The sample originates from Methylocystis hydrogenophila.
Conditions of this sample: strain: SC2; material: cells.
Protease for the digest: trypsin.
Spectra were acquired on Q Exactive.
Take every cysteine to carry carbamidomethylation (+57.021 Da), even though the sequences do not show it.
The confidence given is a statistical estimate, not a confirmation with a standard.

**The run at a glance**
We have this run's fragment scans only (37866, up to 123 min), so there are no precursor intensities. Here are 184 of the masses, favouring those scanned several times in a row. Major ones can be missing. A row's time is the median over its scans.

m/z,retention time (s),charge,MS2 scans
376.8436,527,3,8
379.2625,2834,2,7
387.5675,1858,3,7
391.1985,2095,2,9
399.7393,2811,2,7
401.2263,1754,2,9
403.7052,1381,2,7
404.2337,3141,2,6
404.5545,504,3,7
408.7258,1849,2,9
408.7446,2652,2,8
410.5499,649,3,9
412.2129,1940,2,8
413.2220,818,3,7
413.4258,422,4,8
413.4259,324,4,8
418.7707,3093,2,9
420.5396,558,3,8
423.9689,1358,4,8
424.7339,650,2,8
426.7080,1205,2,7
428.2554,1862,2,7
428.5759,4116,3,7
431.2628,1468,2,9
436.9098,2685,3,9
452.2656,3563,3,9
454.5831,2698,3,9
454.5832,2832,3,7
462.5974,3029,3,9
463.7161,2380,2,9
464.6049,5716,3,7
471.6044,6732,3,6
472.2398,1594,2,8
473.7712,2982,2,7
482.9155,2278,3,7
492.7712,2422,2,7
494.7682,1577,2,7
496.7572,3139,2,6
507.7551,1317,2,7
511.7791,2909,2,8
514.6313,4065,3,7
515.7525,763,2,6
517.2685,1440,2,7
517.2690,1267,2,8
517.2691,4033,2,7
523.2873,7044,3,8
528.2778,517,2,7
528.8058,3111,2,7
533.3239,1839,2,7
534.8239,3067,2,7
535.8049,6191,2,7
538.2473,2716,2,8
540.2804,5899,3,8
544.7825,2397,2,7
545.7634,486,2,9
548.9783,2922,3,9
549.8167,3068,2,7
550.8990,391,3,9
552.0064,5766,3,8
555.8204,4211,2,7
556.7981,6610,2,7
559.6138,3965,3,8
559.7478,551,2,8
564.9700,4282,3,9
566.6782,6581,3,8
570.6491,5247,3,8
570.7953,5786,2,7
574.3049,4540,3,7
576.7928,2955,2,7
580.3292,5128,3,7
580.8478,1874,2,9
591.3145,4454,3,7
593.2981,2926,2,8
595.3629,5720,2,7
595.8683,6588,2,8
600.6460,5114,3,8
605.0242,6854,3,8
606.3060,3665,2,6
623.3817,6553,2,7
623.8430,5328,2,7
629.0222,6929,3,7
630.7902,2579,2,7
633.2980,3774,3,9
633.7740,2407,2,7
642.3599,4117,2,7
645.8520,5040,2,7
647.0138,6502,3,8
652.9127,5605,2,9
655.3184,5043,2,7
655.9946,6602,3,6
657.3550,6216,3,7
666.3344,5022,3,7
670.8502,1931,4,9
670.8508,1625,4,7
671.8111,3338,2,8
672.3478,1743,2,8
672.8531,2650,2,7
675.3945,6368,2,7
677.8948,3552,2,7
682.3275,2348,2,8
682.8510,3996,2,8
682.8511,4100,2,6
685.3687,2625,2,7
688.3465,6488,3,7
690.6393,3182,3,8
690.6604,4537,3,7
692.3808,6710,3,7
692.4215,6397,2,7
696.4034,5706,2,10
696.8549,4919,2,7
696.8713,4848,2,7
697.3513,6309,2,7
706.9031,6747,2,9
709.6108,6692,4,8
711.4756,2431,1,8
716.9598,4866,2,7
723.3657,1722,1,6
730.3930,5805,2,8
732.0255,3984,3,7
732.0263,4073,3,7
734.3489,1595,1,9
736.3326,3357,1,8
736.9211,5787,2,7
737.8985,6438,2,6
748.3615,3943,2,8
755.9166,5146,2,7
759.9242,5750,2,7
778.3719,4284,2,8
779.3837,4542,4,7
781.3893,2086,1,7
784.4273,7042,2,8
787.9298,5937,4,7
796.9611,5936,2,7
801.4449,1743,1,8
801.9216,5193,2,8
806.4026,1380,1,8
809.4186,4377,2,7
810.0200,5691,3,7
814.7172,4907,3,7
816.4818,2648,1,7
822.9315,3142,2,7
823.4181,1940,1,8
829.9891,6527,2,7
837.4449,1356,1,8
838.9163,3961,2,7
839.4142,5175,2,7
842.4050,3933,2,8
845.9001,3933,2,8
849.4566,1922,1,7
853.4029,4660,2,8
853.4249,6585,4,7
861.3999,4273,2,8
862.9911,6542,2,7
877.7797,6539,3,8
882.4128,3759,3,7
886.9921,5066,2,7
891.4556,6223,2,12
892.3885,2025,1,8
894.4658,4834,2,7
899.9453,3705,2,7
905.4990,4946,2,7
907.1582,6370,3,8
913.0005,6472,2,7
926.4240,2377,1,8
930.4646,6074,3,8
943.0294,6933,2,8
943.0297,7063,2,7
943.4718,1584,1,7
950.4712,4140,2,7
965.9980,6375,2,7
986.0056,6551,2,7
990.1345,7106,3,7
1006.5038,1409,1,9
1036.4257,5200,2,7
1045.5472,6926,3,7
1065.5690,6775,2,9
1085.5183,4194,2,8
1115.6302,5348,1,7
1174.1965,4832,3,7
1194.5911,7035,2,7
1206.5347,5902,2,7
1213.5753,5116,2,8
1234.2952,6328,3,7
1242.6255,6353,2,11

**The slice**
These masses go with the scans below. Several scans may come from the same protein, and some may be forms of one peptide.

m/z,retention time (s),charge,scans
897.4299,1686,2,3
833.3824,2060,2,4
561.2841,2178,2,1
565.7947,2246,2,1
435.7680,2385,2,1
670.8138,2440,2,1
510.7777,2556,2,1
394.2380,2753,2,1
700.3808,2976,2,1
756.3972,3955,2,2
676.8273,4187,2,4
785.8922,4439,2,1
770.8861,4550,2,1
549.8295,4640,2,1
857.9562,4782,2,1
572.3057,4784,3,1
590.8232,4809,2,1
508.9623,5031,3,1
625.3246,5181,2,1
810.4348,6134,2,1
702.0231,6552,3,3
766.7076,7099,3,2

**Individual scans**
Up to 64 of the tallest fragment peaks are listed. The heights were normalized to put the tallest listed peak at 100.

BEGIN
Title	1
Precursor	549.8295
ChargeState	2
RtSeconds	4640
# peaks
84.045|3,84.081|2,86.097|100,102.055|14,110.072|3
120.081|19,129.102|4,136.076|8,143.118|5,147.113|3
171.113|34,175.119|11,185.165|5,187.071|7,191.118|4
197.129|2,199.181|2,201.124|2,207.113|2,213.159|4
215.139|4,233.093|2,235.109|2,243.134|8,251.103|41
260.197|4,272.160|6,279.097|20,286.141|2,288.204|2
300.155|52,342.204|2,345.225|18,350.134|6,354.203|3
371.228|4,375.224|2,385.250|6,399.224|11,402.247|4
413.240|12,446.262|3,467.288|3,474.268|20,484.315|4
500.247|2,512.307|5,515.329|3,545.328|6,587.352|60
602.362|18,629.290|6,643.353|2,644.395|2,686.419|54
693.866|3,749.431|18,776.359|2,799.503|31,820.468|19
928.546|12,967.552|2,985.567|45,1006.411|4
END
Plausible peptides: {"IGELVIEGLR": 0.99}
From: a variant or close relative of Transcriptional repressor NrdR (nrdR, A0A9W6GTW1, Methylocystis echinoides)
Peak annotations: imm(E-H2O) (84.045); imm(L/I) (86.097); imm(E) (102.055); a2 (143.118); b2 (171.113); y1 (175.119); internal LV-CO (185.165); internal GE (187.071); internal LV (213.159); internal EL-CO (215.139); internal EL (243.134); a3 (272.160); y2 (288.204); b3 (300.155); internal ELV (342.204); y3 (345.225); internal GELV (399.224); b4 (413.240); y4 (474.268); a5 (484.315); b5 (512.307); y5 (587.352); y6 (686.419); y7 (799.503); y8 (928.546); y9-H2O (967.552); y9 (985.567)

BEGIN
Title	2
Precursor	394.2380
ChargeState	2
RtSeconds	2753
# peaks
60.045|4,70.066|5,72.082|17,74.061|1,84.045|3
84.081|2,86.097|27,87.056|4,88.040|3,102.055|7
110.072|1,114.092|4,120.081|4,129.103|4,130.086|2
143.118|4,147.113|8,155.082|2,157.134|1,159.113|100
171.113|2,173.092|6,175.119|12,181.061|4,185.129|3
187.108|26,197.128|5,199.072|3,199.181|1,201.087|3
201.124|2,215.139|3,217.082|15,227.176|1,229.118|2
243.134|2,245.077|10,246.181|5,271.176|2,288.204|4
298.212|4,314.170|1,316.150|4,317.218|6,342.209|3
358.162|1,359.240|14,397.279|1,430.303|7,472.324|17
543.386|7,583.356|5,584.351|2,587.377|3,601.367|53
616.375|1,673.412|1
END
Plausible peptides: {"SVEIALR": 0.98}
From: Transcriptional repressor NrdR (nrdR, A0A9W6GTW1, Methylocystis echinoides)
Peak annotations: a1 (60.045); imm(V) (72.082); imm(E-H2O) (84.045); imm(L/I) (86.097); imm(E) (102.055); internal IA-CO (157.134); a2 (159.113); y1 (175.119); internal IA (185.129); b2 (187.108); internal VE-CO (201.124); internal EI-CO (215.139); internal VE (229.118); internal EI (243.134); y2-NH3 (271.176); y2 (288.204); internal IAL (298.212); internal EIA (314.170); b3 (316.150); y3 (359.240); y4 (472.324); y5-H2O (583.356); y5 (601.367)

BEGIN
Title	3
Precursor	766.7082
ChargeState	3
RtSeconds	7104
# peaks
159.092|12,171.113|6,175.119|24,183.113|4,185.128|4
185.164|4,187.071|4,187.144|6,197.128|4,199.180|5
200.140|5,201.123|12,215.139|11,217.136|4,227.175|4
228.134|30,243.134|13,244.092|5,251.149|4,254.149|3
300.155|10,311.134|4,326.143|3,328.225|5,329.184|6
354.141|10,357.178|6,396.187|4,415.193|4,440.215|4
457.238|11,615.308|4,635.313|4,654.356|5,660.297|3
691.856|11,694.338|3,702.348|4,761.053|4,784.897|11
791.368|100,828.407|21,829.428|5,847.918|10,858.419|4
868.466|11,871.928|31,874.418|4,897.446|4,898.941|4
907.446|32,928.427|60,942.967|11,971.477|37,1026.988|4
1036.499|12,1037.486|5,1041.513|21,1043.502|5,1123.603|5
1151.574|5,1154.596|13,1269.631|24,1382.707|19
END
Plausible peptides: {"GGLEGAASSWLDLLHPFEQDR": 0.99}
From: EAL domain-containing protein (F7D13_13925, A0ABX6EJT6, Methylocystis rosea)
Peak annotations: imm(W) (159.092); internal GL (171.113); y1 (175.119); internal EG (187.071); internal LL-CO (199.180); a3 (200.140); internal LE-CO (215.139); internal LL (227.175); b3 (228.134); internal LE (243.134); internal QD (244.092); internal LH (251.149); internal GLE (300.155); a4 (329.184); b4 (357.178); y6(2+) (396.187); y10(2+) (635.313); y11(2+) (691.856); y12(2+) (784.897); y6 (791.368); y13(2+) (828.407); y14(2+) (871.928); y15-NH3(2+) (898.941); y15(2+) (907.446); y7 (928.427); y16(2+) (942.967); y17(2+) (971.477); y18-H2O(2+) (1026.988); y8 (1041.513); y9 (1154.596); y10 (1269.631); y11 (1382.707)

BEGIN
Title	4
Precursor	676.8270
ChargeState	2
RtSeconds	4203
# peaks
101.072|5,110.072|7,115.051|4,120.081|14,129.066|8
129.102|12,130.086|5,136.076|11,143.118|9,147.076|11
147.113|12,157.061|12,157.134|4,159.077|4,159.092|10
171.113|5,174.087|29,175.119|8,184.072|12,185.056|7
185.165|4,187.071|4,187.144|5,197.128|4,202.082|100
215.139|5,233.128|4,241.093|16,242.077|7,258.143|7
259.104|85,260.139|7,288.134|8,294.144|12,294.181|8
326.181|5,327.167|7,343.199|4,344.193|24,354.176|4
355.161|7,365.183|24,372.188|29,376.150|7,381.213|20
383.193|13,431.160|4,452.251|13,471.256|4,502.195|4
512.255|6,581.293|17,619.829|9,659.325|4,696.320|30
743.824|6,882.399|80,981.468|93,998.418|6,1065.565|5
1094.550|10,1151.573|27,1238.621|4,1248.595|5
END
Plausible peptides: {"NSGIVWDEASFK": 0.99}
From: Cytochrome c family protein (EHO51_06525, A0A3G8M5I0, Methylocystis rosea)
Peak annotations: imm(F) (120.081); y1-H2O (129.102); y1-NH3 (130.086); internal GI-CO (143.118); y1 (147.113); internal AS (159.077); imm(W) (159.092); internal GI (171.113); a2 (174.087); b2-H2O (184.072); b2-NH3 (185.056); b2 (202.082); b3-H2O (241.093); b3-NH3 (242.077); internal SGI (258.143); b3 (259.104); y2 (294.181); a4 (344.193); b4-H2O (354.176); b4-NH3 (355.161); b4 (372.188); y3 (381.213); internal WDE (431.160); y4 (452.251); b5 (471.256); internal WDEA (502.195); y5 (581.293); y6 (696.320); y7 (882.399); y8 (981.468); y9 (1094.550); y10 (1151.573)

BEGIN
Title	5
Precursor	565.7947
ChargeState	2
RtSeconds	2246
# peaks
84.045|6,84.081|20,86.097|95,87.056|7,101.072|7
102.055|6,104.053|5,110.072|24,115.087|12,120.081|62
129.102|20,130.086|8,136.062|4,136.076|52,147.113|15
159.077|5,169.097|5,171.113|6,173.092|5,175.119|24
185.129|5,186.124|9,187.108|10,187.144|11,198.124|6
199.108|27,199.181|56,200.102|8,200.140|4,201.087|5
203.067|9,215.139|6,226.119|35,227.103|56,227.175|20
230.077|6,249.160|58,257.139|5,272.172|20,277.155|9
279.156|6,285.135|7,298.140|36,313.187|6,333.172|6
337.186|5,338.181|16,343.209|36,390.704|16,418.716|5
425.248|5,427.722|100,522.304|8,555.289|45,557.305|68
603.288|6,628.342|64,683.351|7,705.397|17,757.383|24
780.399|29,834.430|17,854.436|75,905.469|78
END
Plausible peptides: {"LYPEAPSPTR": 0.98}
From: Deoxyguanosinetriphosphate triphosphohydrolase-like protein (dgt, A0ABX6EM96, Methylocystis rosea)
Peak annotations: imm(E-H2O) (84.045); imm(L/I) (86.097); imm(E) (102.055); imm(Y) (136.076); internal AP (169.097); internal PT-CO (171.113); internal EA-CO (173.092); y1 (175.119); internal PT (199.108); internal EA (201.087); internal PE (227.103); a2 (249.160); b2 (277.155); y5(2+) (279.156); internal PEA (298.140); y8-H2O(2+) (418.716); y8(2+) (427.722); y5 (557.305); y6 (628.342); y7 (757.383); y8 (854.436)

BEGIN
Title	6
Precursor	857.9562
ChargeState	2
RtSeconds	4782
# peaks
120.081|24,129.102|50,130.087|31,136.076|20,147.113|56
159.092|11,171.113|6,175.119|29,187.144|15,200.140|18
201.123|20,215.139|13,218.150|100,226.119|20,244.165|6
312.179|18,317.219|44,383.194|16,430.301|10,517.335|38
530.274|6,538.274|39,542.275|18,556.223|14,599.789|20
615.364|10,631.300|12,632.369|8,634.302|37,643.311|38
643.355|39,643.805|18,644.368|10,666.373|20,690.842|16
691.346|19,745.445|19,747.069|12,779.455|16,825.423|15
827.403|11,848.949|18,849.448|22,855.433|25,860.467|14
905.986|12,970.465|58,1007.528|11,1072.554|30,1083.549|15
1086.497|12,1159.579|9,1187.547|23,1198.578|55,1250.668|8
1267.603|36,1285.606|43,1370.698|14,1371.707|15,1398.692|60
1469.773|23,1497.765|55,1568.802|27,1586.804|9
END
Plausible peptides: {"LREMLPDDIDSLVAK": 0.99}
From: CvpA family protein (F7D13_02785, A0ABX6EE69, Methylocystis rosea)
Peak annotations: y1-H2O (129.102); y1-NH3 (130.087); y1 (147.113); internal VA (171.113); y2-H2O (200.140); y2-NH3 (201.123); y2 (218.150); y3 (317.219); y4 (430.301); y5 (517.335); b4 (530.274); b9(2+) (542.275); internal PDDID (556.223); b10(2+) (599.789); a5 (615.364); y6 (632.369); b11-H2O(2+) (634.302); b11(2+) (643.311); b5 (643.355); b12-H2O(2+) (690.842); b12-NH3(2+) (691.346); y7 (745.445); precursor-H2O(2+) (848.949); precursor-NH3(2+) (849.448); b7 (855.433); y8 (860.467); b8 (970.465); y10 (1072.554); b9 (1083.549); b10 (1198.578); b11-H2O (1267.603); b11 (1285.606); a12 (1370.698); a12 M+1 (1371.707); b12 (1398.692); a13 (1469.773); b13 (1497.765); b14 (1568.802)

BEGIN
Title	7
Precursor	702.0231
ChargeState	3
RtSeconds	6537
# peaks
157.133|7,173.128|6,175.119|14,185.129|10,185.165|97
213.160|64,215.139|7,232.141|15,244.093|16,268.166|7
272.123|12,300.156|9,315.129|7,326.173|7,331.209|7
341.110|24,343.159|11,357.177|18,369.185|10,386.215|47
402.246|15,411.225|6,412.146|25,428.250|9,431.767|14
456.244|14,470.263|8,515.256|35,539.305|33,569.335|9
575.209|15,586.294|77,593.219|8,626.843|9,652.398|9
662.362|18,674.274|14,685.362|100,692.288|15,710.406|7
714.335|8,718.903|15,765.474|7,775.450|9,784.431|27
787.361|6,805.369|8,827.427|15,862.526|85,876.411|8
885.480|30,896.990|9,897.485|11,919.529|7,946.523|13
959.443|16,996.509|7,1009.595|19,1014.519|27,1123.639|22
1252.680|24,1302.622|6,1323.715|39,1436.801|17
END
Plausible peptides: unidentified
Some peaks fit a peptide that may have been co-isolated: VIVGDALLAENFPLIHAVGR/3 at m/z 702.07, with y1 (175.119); b2 (213.160); y2 (232.141); y3 (331.209); y4 (402.246); y5 (539.305); y7 (765.474); y8 (862.526); y9 (1009.595); y10 (1123.639); y11 (1252.680); y12 (1323.715); y13 (1436.801)

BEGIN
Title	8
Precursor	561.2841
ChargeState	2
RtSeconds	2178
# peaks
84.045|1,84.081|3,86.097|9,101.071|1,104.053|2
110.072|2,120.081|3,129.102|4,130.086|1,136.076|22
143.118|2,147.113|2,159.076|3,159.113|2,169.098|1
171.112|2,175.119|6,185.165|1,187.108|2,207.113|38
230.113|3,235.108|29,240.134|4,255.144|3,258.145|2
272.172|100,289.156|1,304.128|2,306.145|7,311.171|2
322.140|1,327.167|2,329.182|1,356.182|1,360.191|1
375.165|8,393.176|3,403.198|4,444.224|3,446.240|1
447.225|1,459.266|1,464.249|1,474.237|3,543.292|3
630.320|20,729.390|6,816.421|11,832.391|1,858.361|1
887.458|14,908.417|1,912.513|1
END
Plausible peptides: {"AYASVSVGDPR": 0.99}
From: a variant or close relative of aldehyde dehydrogenase (NAD(+)) (F7D13_05380, A0ABX6EHR9, Methylocystis rosea)
Peak annotations: imm(Y) (136.076); internal AS (159.076); internal SV-CO (159.113); internal SV-H2O (169.098); y1 (175.119); internal SV (187.108); a2 (207.113); b2 (235.108); internal ASV-H2O (240.134); y2-NH3 (255.144); internal ASV (258.145); y2 (272.172); internal YAS-H2O (304.128); b3 (306.145); internal YAS (322.140); b4-H2O (375.165); b4 (393.176); y4 (444.224); b5-H2O (474.237); y5 (543.292); y6 (630.320); y7 (729.390); y8 (816.421); b9-H2O (832.391); y9 (887.458)

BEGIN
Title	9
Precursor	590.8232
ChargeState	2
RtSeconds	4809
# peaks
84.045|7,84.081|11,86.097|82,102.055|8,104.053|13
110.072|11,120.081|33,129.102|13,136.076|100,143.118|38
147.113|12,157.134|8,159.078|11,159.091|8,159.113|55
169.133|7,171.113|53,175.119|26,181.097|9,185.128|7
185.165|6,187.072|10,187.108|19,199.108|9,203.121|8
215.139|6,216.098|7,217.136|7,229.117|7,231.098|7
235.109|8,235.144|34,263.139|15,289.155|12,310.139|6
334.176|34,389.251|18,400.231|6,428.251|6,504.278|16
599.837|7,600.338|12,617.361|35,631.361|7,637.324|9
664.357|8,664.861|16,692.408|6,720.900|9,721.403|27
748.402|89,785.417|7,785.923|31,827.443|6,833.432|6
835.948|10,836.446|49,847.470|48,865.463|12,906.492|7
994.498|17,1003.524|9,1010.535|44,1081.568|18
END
Plausible peptides: {"VAYVMLDLTR": 0.99}
From: Octanoyltransferase (lipB, A0A9W6GT68, Methylocystis echinoides)
Peak annotations: imm(L/I) (86.097); imm(M) (104.053); imm(Y) (136.076); a2 (143.118); b2 (171.113); y1 (175.119); internal LT (215.139); internal LD (229.117); internal AY (235.109); internal YV-CO (235.144); internal YV (263.139); b3 (334.176); y3 (389.251); y4 (504.278); y5-NH3 (600.338); y5 (617.361); y6 (748.402); y7 (847.470); y8 (1010.535); y9 (1081.568)

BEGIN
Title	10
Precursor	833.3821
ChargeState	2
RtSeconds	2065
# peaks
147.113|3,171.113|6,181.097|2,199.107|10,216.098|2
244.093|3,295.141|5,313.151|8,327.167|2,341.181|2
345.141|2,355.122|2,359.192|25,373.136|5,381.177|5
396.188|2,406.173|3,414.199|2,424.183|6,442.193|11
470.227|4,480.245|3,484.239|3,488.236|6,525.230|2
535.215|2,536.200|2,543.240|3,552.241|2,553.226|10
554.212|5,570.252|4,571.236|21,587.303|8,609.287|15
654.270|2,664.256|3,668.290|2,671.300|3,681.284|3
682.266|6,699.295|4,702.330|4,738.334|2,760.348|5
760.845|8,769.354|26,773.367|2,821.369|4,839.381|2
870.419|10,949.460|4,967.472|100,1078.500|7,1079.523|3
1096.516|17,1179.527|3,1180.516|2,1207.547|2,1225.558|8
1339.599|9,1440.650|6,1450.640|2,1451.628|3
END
Plausible peptides: {"GAPTNEEPPADVEPDK": 0.99}
From: CvpA family protein (F7D13_02785, A0ABX6EE69, Methylocystis rosea)
Peak annotations: y1 (147.113); internal PT-CO (171.113); internal PT-H2O (181.097); internal PT (199.107); internal TN (216.098); internal NE (244.093); internal PTN-H2O (295.141); internal PTN (313.151); b4 (327.167); y3-H2O (341.181); internal TNE (345.141); internal NEE-H2O (355.122); y3 (359.192); internal NEE (373.136); internal PPAD (381.177); b5-NH3 (424.183); internal PTNE (442.193); y4-H2O (470.227); internal PPADV (480.245); y9(2+) (484.239); y4 (488.236); b6-H2O (552.241); b6-NH3 (553.226); b6 (570.252); internal PTNEE (571.236); y5 (587.303); internal PPADVE (609.287); internal PTNEEP (668.290); a7 (671.300); b7-H2O (681.284); b7-NH3 (682.266); b7 (699.295); y6 (702.330); y14-H2O(2+) (760.348); y14-NH3(2+) (760.845); y14(2+) (769.354); y7 (773.367); y8 (870.419); y9-H2O (949.460); y9 (967.472); y10-H2O (1078.500); y10 (1096.516); y11-H2O (1207.547); y11 (1225.558); y12 (1339.599); y13 (1440.650)

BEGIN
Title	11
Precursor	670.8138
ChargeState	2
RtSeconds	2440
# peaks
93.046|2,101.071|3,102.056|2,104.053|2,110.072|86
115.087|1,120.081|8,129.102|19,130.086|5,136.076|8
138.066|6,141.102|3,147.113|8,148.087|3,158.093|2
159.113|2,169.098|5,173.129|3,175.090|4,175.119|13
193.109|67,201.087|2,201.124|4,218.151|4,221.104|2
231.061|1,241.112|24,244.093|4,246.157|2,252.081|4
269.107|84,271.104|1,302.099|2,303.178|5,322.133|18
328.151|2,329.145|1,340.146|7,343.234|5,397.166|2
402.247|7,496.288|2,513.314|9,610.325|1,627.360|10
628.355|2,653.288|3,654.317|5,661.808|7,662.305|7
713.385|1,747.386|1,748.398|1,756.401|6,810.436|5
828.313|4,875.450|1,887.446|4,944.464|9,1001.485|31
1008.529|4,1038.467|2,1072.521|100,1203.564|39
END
Plausible peptides: {"HMAGGMENPLGAR": 0.99}
From: L,D-transpeptidase (F7D13_04715, A0ABX6EFI3, Methylocystis rosea)
Peak annotations: imm(E) (102.056); imm(M) (104.053); imm(H) (110.072); y1-NH3 (158.093); y1 (175.119); a2 (241.112); internal EN (244.093); y2 (246.157); b2 (269.107); y3 (303.178); b3-H2O (322.133); b3 (340.146); b4 (397.166); y5-NH3 (496.288); y5 (513.314); y6 (627.360); precursor-H2O(2+) (661.808); precursor-NH3(2+) (662.305); y7 (756.401); b8 (828.313); y8 (887.446); y9 (944.464); y10 (1001.485); y11 (1072.521); y12 (1203.564)

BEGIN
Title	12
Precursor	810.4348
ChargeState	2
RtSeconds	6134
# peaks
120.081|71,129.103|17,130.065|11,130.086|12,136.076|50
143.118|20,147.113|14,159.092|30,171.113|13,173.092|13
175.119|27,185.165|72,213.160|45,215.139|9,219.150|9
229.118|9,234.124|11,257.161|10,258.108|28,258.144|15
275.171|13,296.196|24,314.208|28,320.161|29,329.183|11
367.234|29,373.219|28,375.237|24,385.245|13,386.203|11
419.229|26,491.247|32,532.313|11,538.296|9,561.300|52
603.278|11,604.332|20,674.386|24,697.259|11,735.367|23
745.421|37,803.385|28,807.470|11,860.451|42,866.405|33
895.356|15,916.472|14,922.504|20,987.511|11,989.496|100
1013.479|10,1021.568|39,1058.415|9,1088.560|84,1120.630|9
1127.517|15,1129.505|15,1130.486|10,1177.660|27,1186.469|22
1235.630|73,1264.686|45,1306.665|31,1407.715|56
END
Plausible peptides: {"VITAFVEDAIGESLR": 0.99}
From: Deoxyguanosinetriphosphate triphosphohydrolase-like protein (dgt, A0ABX6EM96, Methylocystis rosea)
Peak annotations: imm(F) (120.081); internal IG-CO (143.118); internal IG (171.113); internal TA (173.092); y1 (175.119); a2 (185.165); b2 (213.160); internal IT (215.139); internal VE (229.118); b3-H2O (296.196); b3 (314.208); internal TAF (320.161); b4-H2O (367.234); y3 (375.237); b4 (385.245); internal TAFV (419.229); b5 (532.313); y5 (561.300); y6 (674.386); y7 (745.421); y8 (860.451); y9 (989.496); y10 (1088.560); y11 (1235.630); y12 (1306.665); y13 (1407.715)

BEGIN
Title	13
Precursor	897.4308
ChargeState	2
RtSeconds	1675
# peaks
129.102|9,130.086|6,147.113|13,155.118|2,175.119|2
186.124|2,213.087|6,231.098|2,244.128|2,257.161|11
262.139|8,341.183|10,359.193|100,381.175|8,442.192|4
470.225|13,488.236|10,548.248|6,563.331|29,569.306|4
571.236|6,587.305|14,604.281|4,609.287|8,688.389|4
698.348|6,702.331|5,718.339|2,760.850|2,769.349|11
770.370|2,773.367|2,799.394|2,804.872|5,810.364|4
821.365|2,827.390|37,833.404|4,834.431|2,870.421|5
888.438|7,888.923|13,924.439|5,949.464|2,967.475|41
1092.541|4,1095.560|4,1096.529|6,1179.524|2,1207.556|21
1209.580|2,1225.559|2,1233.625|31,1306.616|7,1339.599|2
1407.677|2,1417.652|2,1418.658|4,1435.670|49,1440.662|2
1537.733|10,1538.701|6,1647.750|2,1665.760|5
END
Compared with scan 10, the neutral mass is about 128.10 Da heavier. Shared peaks include scan 10's y6, y7, y8, y9, y11, y12, y13 and y14(2+). Shifted by that mass: that scan's b6 to 698.348 (b7 here), b7 to 827.390 (b8 here).
Plausible peptides: {"KGAPTNEEPPADVEPDK": 0.99}
From: CvpA family protein (F7D13_02785, A0ABX6EE69, Methylocystis rosea)
Peak annotations: y1-H2O (129.102); y1-NH3 (130.086); y1 (147.113); b2 (186.124); internal PD (213.087); y2-H2O (244.128); b3 (257.161); y2 (262.139); y3-H2O (341.183); y3 (359.193); internal PPAD (381.175); internal PTNE (442.192); y4-H2O (470.225); y4 (488.236); b6 (569.306); internal PTNEE (571.236); y5 (587.305); b12(2+) (604.281); internal PPADVE (609.287); b7 (698.348); y6 (702.331); b14(2+) (718.339); y14(2+) (769.349); y7 (773.367); a8 (799.394); y15(2+) (804.872); b8-NH3 (810.364); b8 (827.390); y8 (870.421); precursor-NH3(2+) (888.923); b9 (924.439); y9-H2O (949.464); y9 (967.475); b11 (1092.541); b12 (1207.556); y11 (1225.559); b13 (1306.616); y12 (1339.599); a14 (1407.677); b14-H2O (1417.652); b14 (1435.670); y13 (1440.662); b16 (1647.750); y16 (1665.760)

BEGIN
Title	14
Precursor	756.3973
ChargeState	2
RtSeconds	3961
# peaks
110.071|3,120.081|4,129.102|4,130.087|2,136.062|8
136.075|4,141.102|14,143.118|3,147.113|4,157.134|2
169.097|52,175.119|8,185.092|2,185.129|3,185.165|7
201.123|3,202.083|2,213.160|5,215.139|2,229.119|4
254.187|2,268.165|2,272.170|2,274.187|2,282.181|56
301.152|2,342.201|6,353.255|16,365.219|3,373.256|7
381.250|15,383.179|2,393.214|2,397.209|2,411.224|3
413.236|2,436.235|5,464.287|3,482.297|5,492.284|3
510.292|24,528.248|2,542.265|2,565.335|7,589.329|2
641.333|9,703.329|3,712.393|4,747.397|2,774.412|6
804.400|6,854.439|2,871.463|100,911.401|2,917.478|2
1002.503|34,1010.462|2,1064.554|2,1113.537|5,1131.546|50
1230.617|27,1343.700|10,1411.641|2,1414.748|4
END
Plausible peptides: {"PALVEMPGQTDVVR": 0.99}
From: aldehyde dehydrogenase (NAD(+)) (F7D13_05380, A0ABX6EHR9, Methylocystis rosea)
Peak annotations: a2 (141.102); internal AL-CO (157.134); b2 (169.097); y1 (175.119); internal AL (185.129); internal LV-CO (185.165); internal VE-CO (201.123); internal LV (213.160); internal VE (229.119); a3 (254.187); y2 (274.187); b3 (282.181); internal LVE (342.201); a4 (353.255); y3 (373.256); b4 (381.250); y8(2+) (436.235); a5 (482.297); b5-H2O (492.284); b5 (510.292); y5 (589.329); b6 (641.333); precursor-H2O(2+) (747.397); y7 (774.412); y8-NH3 (854.439); y8 (871.463); y9 (1002.503); y10-H2O (1113.537); y10 (1131.546); y11 (1230.617); y12 (1343.700); y13 (1414.748)

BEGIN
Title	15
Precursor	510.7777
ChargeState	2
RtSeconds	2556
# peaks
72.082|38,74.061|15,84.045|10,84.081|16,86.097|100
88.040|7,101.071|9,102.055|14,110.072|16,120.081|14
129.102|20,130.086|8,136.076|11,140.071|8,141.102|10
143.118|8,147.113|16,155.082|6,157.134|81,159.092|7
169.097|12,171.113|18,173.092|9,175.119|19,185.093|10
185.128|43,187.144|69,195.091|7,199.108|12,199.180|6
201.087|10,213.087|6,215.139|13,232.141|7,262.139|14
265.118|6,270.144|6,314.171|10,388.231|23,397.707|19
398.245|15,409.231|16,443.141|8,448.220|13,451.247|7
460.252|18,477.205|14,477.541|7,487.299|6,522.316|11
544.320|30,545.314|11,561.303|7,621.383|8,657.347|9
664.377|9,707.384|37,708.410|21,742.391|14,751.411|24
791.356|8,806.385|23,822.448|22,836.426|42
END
Plausible peptides: {"AIEYGVGVGR": 0.99}
From: L,D-transpeptidase (F7D13_04715, A0ABX6EFI3, Methylocystis rosea)
Peak annotations: imm(V) (72.082); imm(E-H2O) (84.045); imm(L/I) (86.097); imm(E) (102.055); imm(Y) (136.076); a2 (157.134); y1 (175.119); b2 (185.128); y2 (232.141); b3 (314.171); y4 (388.231); y5 (487.299); y6 (544.320); y7 (707.384); y8 (836.426)

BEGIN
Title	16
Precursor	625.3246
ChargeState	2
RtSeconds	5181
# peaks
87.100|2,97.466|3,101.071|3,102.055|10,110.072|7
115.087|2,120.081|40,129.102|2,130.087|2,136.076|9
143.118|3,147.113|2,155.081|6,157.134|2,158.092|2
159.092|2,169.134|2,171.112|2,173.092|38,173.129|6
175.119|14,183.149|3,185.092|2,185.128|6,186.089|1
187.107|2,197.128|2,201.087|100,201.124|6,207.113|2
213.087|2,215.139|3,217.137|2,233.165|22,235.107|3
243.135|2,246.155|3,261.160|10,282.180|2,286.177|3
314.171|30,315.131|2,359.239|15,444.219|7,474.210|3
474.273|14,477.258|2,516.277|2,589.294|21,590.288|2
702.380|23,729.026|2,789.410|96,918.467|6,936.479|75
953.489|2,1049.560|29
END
Plausible peptides: {"AELFSLDDIAR": 0.99}
From: Deoxyguanosinetriphosphate triphosphohydrolase-like protein (dgt, A0ABX6EM96, Methylocystis rosea)
Peak annotations: imm(E) (102.055); imm(F) (120.081); internal IA-CO (157.134); y1-NH3 (158.092); a2 (173.092); internal SL-CO (173.129); y1 (175.119); internal IA (185.128); b2 (201.087); internal SL (201.124); internal FS-CO (207.113); internal EL-CO (215.139); internal LF-CO (233.165); internal FS (235.107); internal EL (243.135); y2 (246.155); internal LF (261.160); a3 (286.177); b3 (314.171); y3 (359.239); y9-H2O(2+) (516.277); y5 (589.294); y6 (702.380); y7 (789.410); y8-H2O (918.467); y8 (936.479); y9 (1049.560)

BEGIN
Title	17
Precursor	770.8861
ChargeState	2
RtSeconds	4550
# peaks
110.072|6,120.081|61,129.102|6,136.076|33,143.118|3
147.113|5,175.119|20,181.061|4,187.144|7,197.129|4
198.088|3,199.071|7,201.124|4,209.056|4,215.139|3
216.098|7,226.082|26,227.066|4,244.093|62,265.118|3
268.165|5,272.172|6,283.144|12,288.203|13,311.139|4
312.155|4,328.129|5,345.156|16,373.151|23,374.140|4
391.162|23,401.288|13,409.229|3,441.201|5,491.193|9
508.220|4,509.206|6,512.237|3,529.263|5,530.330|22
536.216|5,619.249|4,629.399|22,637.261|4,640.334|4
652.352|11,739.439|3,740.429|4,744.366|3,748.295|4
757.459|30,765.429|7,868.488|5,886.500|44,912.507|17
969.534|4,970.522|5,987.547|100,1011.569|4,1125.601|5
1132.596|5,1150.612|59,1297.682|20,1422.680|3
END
Plausible peptides: {"ENFYTEQVEILR": 0.99}
From: TonB-dependent receptor plug domain-containing protein (F7D13_08010, A0ABX6ELA2, Methylocystis rosea)
Peak annotations: imm(F) (120.081); imm(Y) (136.076); y1 (175.119); a2 (216.098); b2-H2O (226.082); b2-NH3 (227.066); b2 (244.093); internal YT (265.118); internal FY-CO (283.144); y2 (288.203); internal FY (311.139); b3-H2O (373.151); b3 (391.162); y3 (401.288); y4 (530.330); b4-H2O (536.216); y5 (629.399); b5-H2O (637.261); y10-H2O(2+) (640.334); y6-NH3 (740.429); y6 (757.459); y7-H2O (868.488); y7 (886.500); y8-H2O (969.534); y8-NH3 (970.522); y8 (987.547); y9-H2O (1132.596); y9 (1150.612); y10 (1297.682)

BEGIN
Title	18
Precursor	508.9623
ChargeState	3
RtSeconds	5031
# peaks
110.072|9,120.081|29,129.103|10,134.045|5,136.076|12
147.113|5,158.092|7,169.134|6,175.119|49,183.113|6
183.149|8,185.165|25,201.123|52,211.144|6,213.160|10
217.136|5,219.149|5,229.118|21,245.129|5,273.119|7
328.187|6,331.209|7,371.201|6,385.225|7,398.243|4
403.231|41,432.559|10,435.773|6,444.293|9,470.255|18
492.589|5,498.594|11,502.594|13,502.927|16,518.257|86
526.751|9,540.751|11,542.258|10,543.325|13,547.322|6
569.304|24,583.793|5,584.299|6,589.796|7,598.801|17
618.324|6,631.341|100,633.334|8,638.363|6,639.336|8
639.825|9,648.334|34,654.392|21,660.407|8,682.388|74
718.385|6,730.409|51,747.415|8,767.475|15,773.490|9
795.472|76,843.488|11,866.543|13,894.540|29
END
Plausible peptides: {"DVRPTILVIDIDR": 0.99}
From: EAL domain-containing protein (F7D13_13925, A0ABX6EJT6, Methylocystis rosea)
Peak annotations: y1-NH3 (158.092); y1 (175.119); internal LV-CO (185.165); internal ID-CO (201.123); internal LV (213.160); internal ID (229.118); y2-NH3 (273.119); internal VID (328.187); b3 (371.201); b7(2+) (398.243); y3 (403.231); y4 (518.257); b5 (569.304); y5 (631.341); a6 (654.392); b6 (682.388); y6 (730.409); a7 (767.475); b7 (795.472); y7 (843.488); a8 (866.543); b8 (894.540)

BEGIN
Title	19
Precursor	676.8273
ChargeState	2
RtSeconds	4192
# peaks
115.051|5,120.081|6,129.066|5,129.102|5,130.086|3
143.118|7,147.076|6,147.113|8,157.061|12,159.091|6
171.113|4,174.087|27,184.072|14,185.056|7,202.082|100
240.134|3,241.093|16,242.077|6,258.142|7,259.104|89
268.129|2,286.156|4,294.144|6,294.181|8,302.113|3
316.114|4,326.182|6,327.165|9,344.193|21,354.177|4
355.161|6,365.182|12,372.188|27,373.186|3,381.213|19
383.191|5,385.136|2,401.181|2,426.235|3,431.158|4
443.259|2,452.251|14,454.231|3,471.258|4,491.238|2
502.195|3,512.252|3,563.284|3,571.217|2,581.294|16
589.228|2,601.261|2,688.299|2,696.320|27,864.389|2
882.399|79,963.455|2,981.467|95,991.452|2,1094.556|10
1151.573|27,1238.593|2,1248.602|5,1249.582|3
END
Same precursor as scan 4 and at about the same time. Shared peaks include scan 4's y3, y4, y5, y6, y7, y8, y9 and y10.
Plausible peptides: {"NSGIVWDEASFK": 0.99}
From: Cytochrome c family protein (EHO51_06525, A0A3G8M5I0, Methylocystis rosea)
Peak annotations: imm(F) (120.081); y1-H2O (129.102); y1-NH3 (130.086); internal GI-CO (143.118); y1 (147.113); imm(W) (159.091); internal GI (171.113); a2 (174.087); b2-H2O (184.072); b2-NH3 (185.056); b2 (202.082); b3-H2O (241.093); b3-NH3 (242.077); b3 (259.104); internal VW (286.156); y2 (294.181); internal WD (302.113); internal DEA (316.114); a4 (344.193); b4-H2O (354.177); b4-NH3 (355.161); b4 (372.188); y3 (381.213); internal VWD (401.181); internal WDE (431.158); a5 (443.259); y4 (452.251); b5-NH3 (454.231); b5 (471.258); y8(2+) (491.238); internal WDEA (502.195); y5-H2O (563.284); y5 (581.294); y6 (696.320); y7-H2O (864.389); y7 (882.399); y8-H2O (963.455); y8 (981.467); y9 (1094.556); y10 (1151.573)

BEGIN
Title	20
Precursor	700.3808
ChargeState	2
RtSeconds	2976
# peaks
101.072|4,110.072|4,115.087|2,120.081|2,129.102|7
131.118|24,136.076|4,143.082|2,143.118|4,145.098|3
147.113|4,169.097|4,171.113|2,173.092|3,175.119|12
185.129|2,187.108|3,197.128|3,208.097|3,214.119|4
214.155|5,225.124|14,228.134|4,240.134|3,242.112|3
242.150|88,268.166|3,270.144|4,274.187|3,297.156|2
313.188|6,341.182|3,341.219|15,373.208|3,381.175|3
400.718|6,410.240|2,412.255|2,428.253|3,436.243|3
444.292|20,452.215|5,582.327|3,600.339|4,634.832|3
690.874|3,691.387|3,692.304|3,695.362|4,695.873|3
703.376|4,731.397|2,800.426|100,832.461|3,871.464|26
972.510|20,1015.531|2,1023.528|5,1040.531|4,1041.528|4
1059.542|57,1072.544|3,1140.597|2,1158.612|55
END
Plausible peptides: {"LQVSTAPGSDGIVR": 0.99}
From: EAL domain-containing protein (F7D13_13925, A0ABX6EJT6, Methylocystis rosea)
Peak annotations: imm(Q) (101.072); internal GI-CO (143.118); internal TA-CO (145.098); internal AP (169.097); internal GI (171.113); internal TA (173.092); y1 (175.119); internal VS (187.108); a2 (214.155); b2-NH3 (225.124); internal QV (228.134); internal PGS (242.112); b2 (242.150); internal TAP (270.144); y2 (274.187); b3 (341.219); y8(2+) (400.718); b4-H2O (410.240); b4 (428.253); y4 (444.292); b6-H2O (582.327); b6 (600.339); y13-H2O(2+) (634.832); y7 (703.376); y8 (800.426); y9 (871.464); y10 (972.510); y11-H2O (1041.528); y11 (1059.542); y12-H2O (1140.597); y12 (1158.612)

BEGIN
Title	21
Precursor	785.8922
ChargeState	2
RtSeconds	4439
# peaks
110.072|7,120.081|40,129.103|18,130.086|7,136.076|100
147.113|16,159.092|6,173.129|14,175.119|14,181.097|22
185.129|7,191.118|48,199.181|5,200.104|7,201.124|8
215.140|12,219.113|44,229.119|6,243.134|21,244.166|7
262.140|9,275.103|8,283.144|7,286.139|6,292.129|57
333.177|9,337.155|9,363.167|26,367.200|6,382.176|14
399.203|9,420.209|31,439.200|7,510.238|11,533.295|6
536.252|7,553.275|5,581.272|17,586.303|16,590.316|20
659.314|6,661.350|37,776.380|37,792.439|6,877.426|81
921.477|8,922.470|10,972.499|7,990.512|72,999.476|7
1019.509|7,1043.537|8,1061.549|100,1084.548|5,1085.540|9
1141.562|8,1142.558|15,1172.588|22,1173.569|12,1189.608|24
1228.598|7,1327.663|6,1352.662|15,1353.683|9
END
Plausible peptides: {"AFYQALTDAGLSADK": 0.99}
From: Urea ABC transporter substrate-binding protein (F7D13_12120, A0ABX6EK52, Methylocystis rosea)
Peak annotations: imm(F) (120.081); y1-H2O (129.103); y1-NH3 (130.086); imm(Y) (136.076); y1 (147.113); internal LS-CO (173.129); internal AL (185.129); a2 (191.118); internal QA (200.104); internal LS (201.124); internal LT (215.140); b2 (219.113); y2 (262.140); internal YQ (292.129); y3 (333.177); internal YQA (363.167); b3 (382.176); y4 (420.209); internal FYQ (439.200); b4 (510.238); y5 (533.295); a5 (553.275); b5 (581.272); y12-H2O(2+) (586.303); y6 (590.316); y7 (661.350); y8 (776.380); y9 (877.426); y10-H2O (972.499); y10 (990.512); y11-H2O (1043.537); y11 (1061.549); y12-NH3 (1172.588); y12 (1189.608); y13 (1352.662)

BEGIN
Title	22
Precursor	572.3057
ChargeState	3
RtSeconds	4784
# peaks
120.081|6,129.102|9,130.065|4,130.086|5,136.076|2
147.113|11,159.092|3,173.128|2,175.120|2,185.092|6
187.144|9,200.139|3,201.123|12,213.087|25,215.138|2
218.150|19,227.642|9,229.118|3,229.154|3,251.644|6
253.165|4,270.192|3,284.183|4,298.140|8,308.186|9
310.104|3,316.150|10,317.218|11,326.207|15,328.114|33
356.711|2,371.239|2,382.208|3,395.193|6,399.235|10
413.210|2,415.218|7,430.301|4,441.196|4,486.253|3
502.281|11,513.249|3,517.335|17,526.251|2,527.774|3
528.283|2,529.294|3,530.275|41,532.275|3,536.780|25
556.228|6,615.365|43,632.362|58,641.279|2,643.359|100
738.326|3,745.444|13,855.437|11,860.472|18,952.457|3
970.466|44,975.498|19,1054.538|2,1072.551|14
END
The same neutral mass as scan 6, at another charge and at about the same time. Shared peaks include scan 6's y2, y3, y4, y5, y6, y7, y8 and y10.
Plausible peptides: {"LREMLPDDIDSLVAK": 0.99}
From: CvpA family protein (F7D13_02785, A0ABX6EE69, Methylocystis rosea)
Peak annotations: y1-H2O (129.102); y1-NH3 (130.086); y1 (147.113); internal PD-CO (185.092); y2-H2O (200.139); y2-NH3 (201.123); internal PD (213.087); y2 (218.150); internal DI (229.118); b2-NH3 (253.165); b2 (270.192); internal IDS-H2O (298.140); internal IDS (316.150); y3 (317.218); internal PDD (328.114); a3 (371.239); b3-NH3 (382.208); b3 (399.235); internal DSLV (415.218); y4 (430.301); internal LPDD (441.196); a4 (502.281); b4-NH3 (513.249); y5 (517.335); y10-H2O(2+) (527.774); b4 (530.275); y10(2+) (536.780); internal PDDID (556.228); a5 (615.365); y6 (632.362); b5 (643.359); y7 (745.444); b7 (855.437); y8 (860.472); b8-H2O (952.457); b8 (970.466); y9 (975.498); y10-H2O (1054.538); y10 (1072.551)

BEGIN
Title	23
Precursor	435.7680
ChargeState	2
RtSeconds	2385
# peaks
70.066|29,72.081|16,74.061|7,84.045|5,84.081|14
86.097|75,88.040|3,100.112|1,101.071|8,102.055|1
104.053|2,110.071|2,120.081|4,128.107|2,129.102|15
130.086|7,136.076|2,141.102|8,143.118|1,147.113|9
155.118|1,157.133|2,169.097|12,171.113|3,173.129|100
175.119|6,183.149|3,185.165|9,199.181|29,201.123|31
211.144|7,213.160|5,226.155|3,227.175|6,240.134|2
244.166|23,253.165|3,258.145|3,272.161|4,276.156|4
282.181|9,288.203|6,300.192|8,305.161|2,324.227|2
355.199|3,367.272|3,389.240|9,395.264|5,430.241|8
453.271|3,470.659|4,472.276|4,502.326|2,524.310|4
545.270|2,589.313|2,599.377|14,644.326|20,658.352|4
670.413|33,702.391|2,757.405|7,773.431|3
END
Plausible peptides: {"TVAPIIEK": 0.99}
From: Urea ABC transporter substrate-binding protein (F7D13_12120, A0ABX6EK52, Methylocystis rosea)
Peak annotations: imm(P) (70.066); imm(V) (72.081); a1 (74.061); imm(E-H2O) (84.045); imm(K-NH3) (84.081); imm(L/I) (86.097); imm(E) (102.055); y1-H2O (129.102); y1-NH3 (130.086); internal AP-CO (141.102); internal VA-CO (143.118); y1 (147.113); internal AP (169.097); internal VA (171.113); a2 (173.129); internal PI-CO (183.149); internal II-CO (199.181); b2 (201.123); internal PI (211.144); internal II (227.175); a3 (244.166); y2-H2O (258.145); b3 (272.161); y2 (276.156); internal API (282.181); y5(2+) (300.192); internal PII (324.227); y3 (389.240); internal APII (395.264); internal PIIE (453.271); y4 (502.326); y5 (599.377); y6 (670.413)

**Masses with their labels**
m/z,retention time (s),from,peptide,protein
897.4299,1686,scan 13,KGAPTNEEPPADVEPDK,CvpA family protein (A0ABX6EE69)
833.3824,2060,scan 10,GAPTNEEPPADVEPDK,CvpA family protein (A0ABX6EE69)
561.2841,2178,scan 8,AYASVSVGDPR,a variant or close relative of aldehyde dehydrogenase (NAD(+)) (A0ABX6EHR9)
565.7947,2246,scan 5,LYPEAPSPTR,dgt
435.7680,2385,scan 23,TVAPIIEK,Urea ABC transporter substrate-binding protein (A0ABX6EK52)
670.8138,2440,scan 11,HMAGGMENPLGAR,"L,D-transpeptidase (A0ABX6EFI3)"
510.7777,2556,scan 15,AIEYGVGVGR,"L,D-transpeptidase (A0ABX6EFI3)"
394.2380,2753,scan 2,SVEIALR,nrdR
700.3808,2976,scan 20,LQVSTAPGSDGIVR,EAL domain-containing protein (A0ABX6EJT6)
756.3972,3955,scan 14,PALVEMPGQTDVVR,aldehyde dehydrogenase (NAD(+)) (A0ABX6EHR9)
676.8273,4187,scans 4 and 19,NSGIVWDEASFK,Cytochrome c family protein (A0A3G8M5I0)
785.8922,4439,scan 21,AFYQALTDAGLSADK,Urea ABC transporter substrate-binding protein (A0ABX6EK52)
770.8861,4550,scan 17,ENFYTEQVEILR,TonB-dependent receptor plug domain-containing protein (A0ABX6ELA2)
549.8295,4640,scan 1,IGELVIEGLR,a variant or close relative of nrdR
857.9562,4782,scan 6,LREMLPDDIDSLVAK,CvpA family protein (A0ABX6EE69)
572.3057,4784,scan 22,LREMLPDDIDSLVAK,CvpA family protein (A0ABX6EE69)
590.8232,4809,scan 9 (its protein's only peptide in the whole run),VAYVMLDLTR,lipB (rests on one peptide)
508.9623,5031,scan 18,DVRPTILVIDIDR,EAL domain-containing protein (A0ABX6EJT6)
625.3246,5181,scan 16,AELFSLDDIAR,dgt
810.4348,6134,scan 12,VITAFVEDAIGESLR,dgt
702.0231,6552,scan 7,unknown,-
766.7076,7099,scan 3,GGLEGAASSWLDLLHPFEQDR,EAL domain-containing protein (A0ABX6EJT6)

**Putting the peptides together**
- Scans 1 and 2: 2 peptides of Transcriptional repressor NrdR (nrdR, A0A9W6GTW1, Methylocystis echinoides) or of its close relatives.
- Scans 3, 18 and 20: 3 peptides of EAL domain-containing protein (F7D13_13925, A0ABX6EJT6, Methylocystis rosea). These scans cover residues 50-63, 433-453 and 553-565 of its 955 residues.
- Scans 5, 12 and 16: 3 peptides of Deoxyguanosinetriphosphate triphosphohydrolase-like protein (dgt, A0ABX6EM96, Methylocystis rosea). These scans cover residues 21-30, 265-275 and 306-320 of its 435 residues.
- Scans 6, 10, 13 and 22: 3 peptides of CvpA family protein (F7D13_02785, A0ABX6EE69, Methylocystis rosea). These scans cover residues 151-165 and 170-186 of its 211 residues.
- Scans 8 and 14: 2 peptides of aldehyde dehydrogenase (NAD(+)) (F7D13_05380, A0ABX6EHR9, Methylocystis rosea) or of its close relatives.
- Scans 11 and 15: 2 peptides of L,D-transpeptidase (F7D13_04715, A0ABX6EFI3, Methylocystis rosea). These scans cover residues 79-88 and 124-136 of its 189 residues.
- Scans 21 and 23: 2 peptides of Urea ABC transporter substrate-binding protein (F7D13_12120, A0ABX6EK52, Methylocystis rosea). These scans cover residues 135-142 and 255-269 of its 440 residues.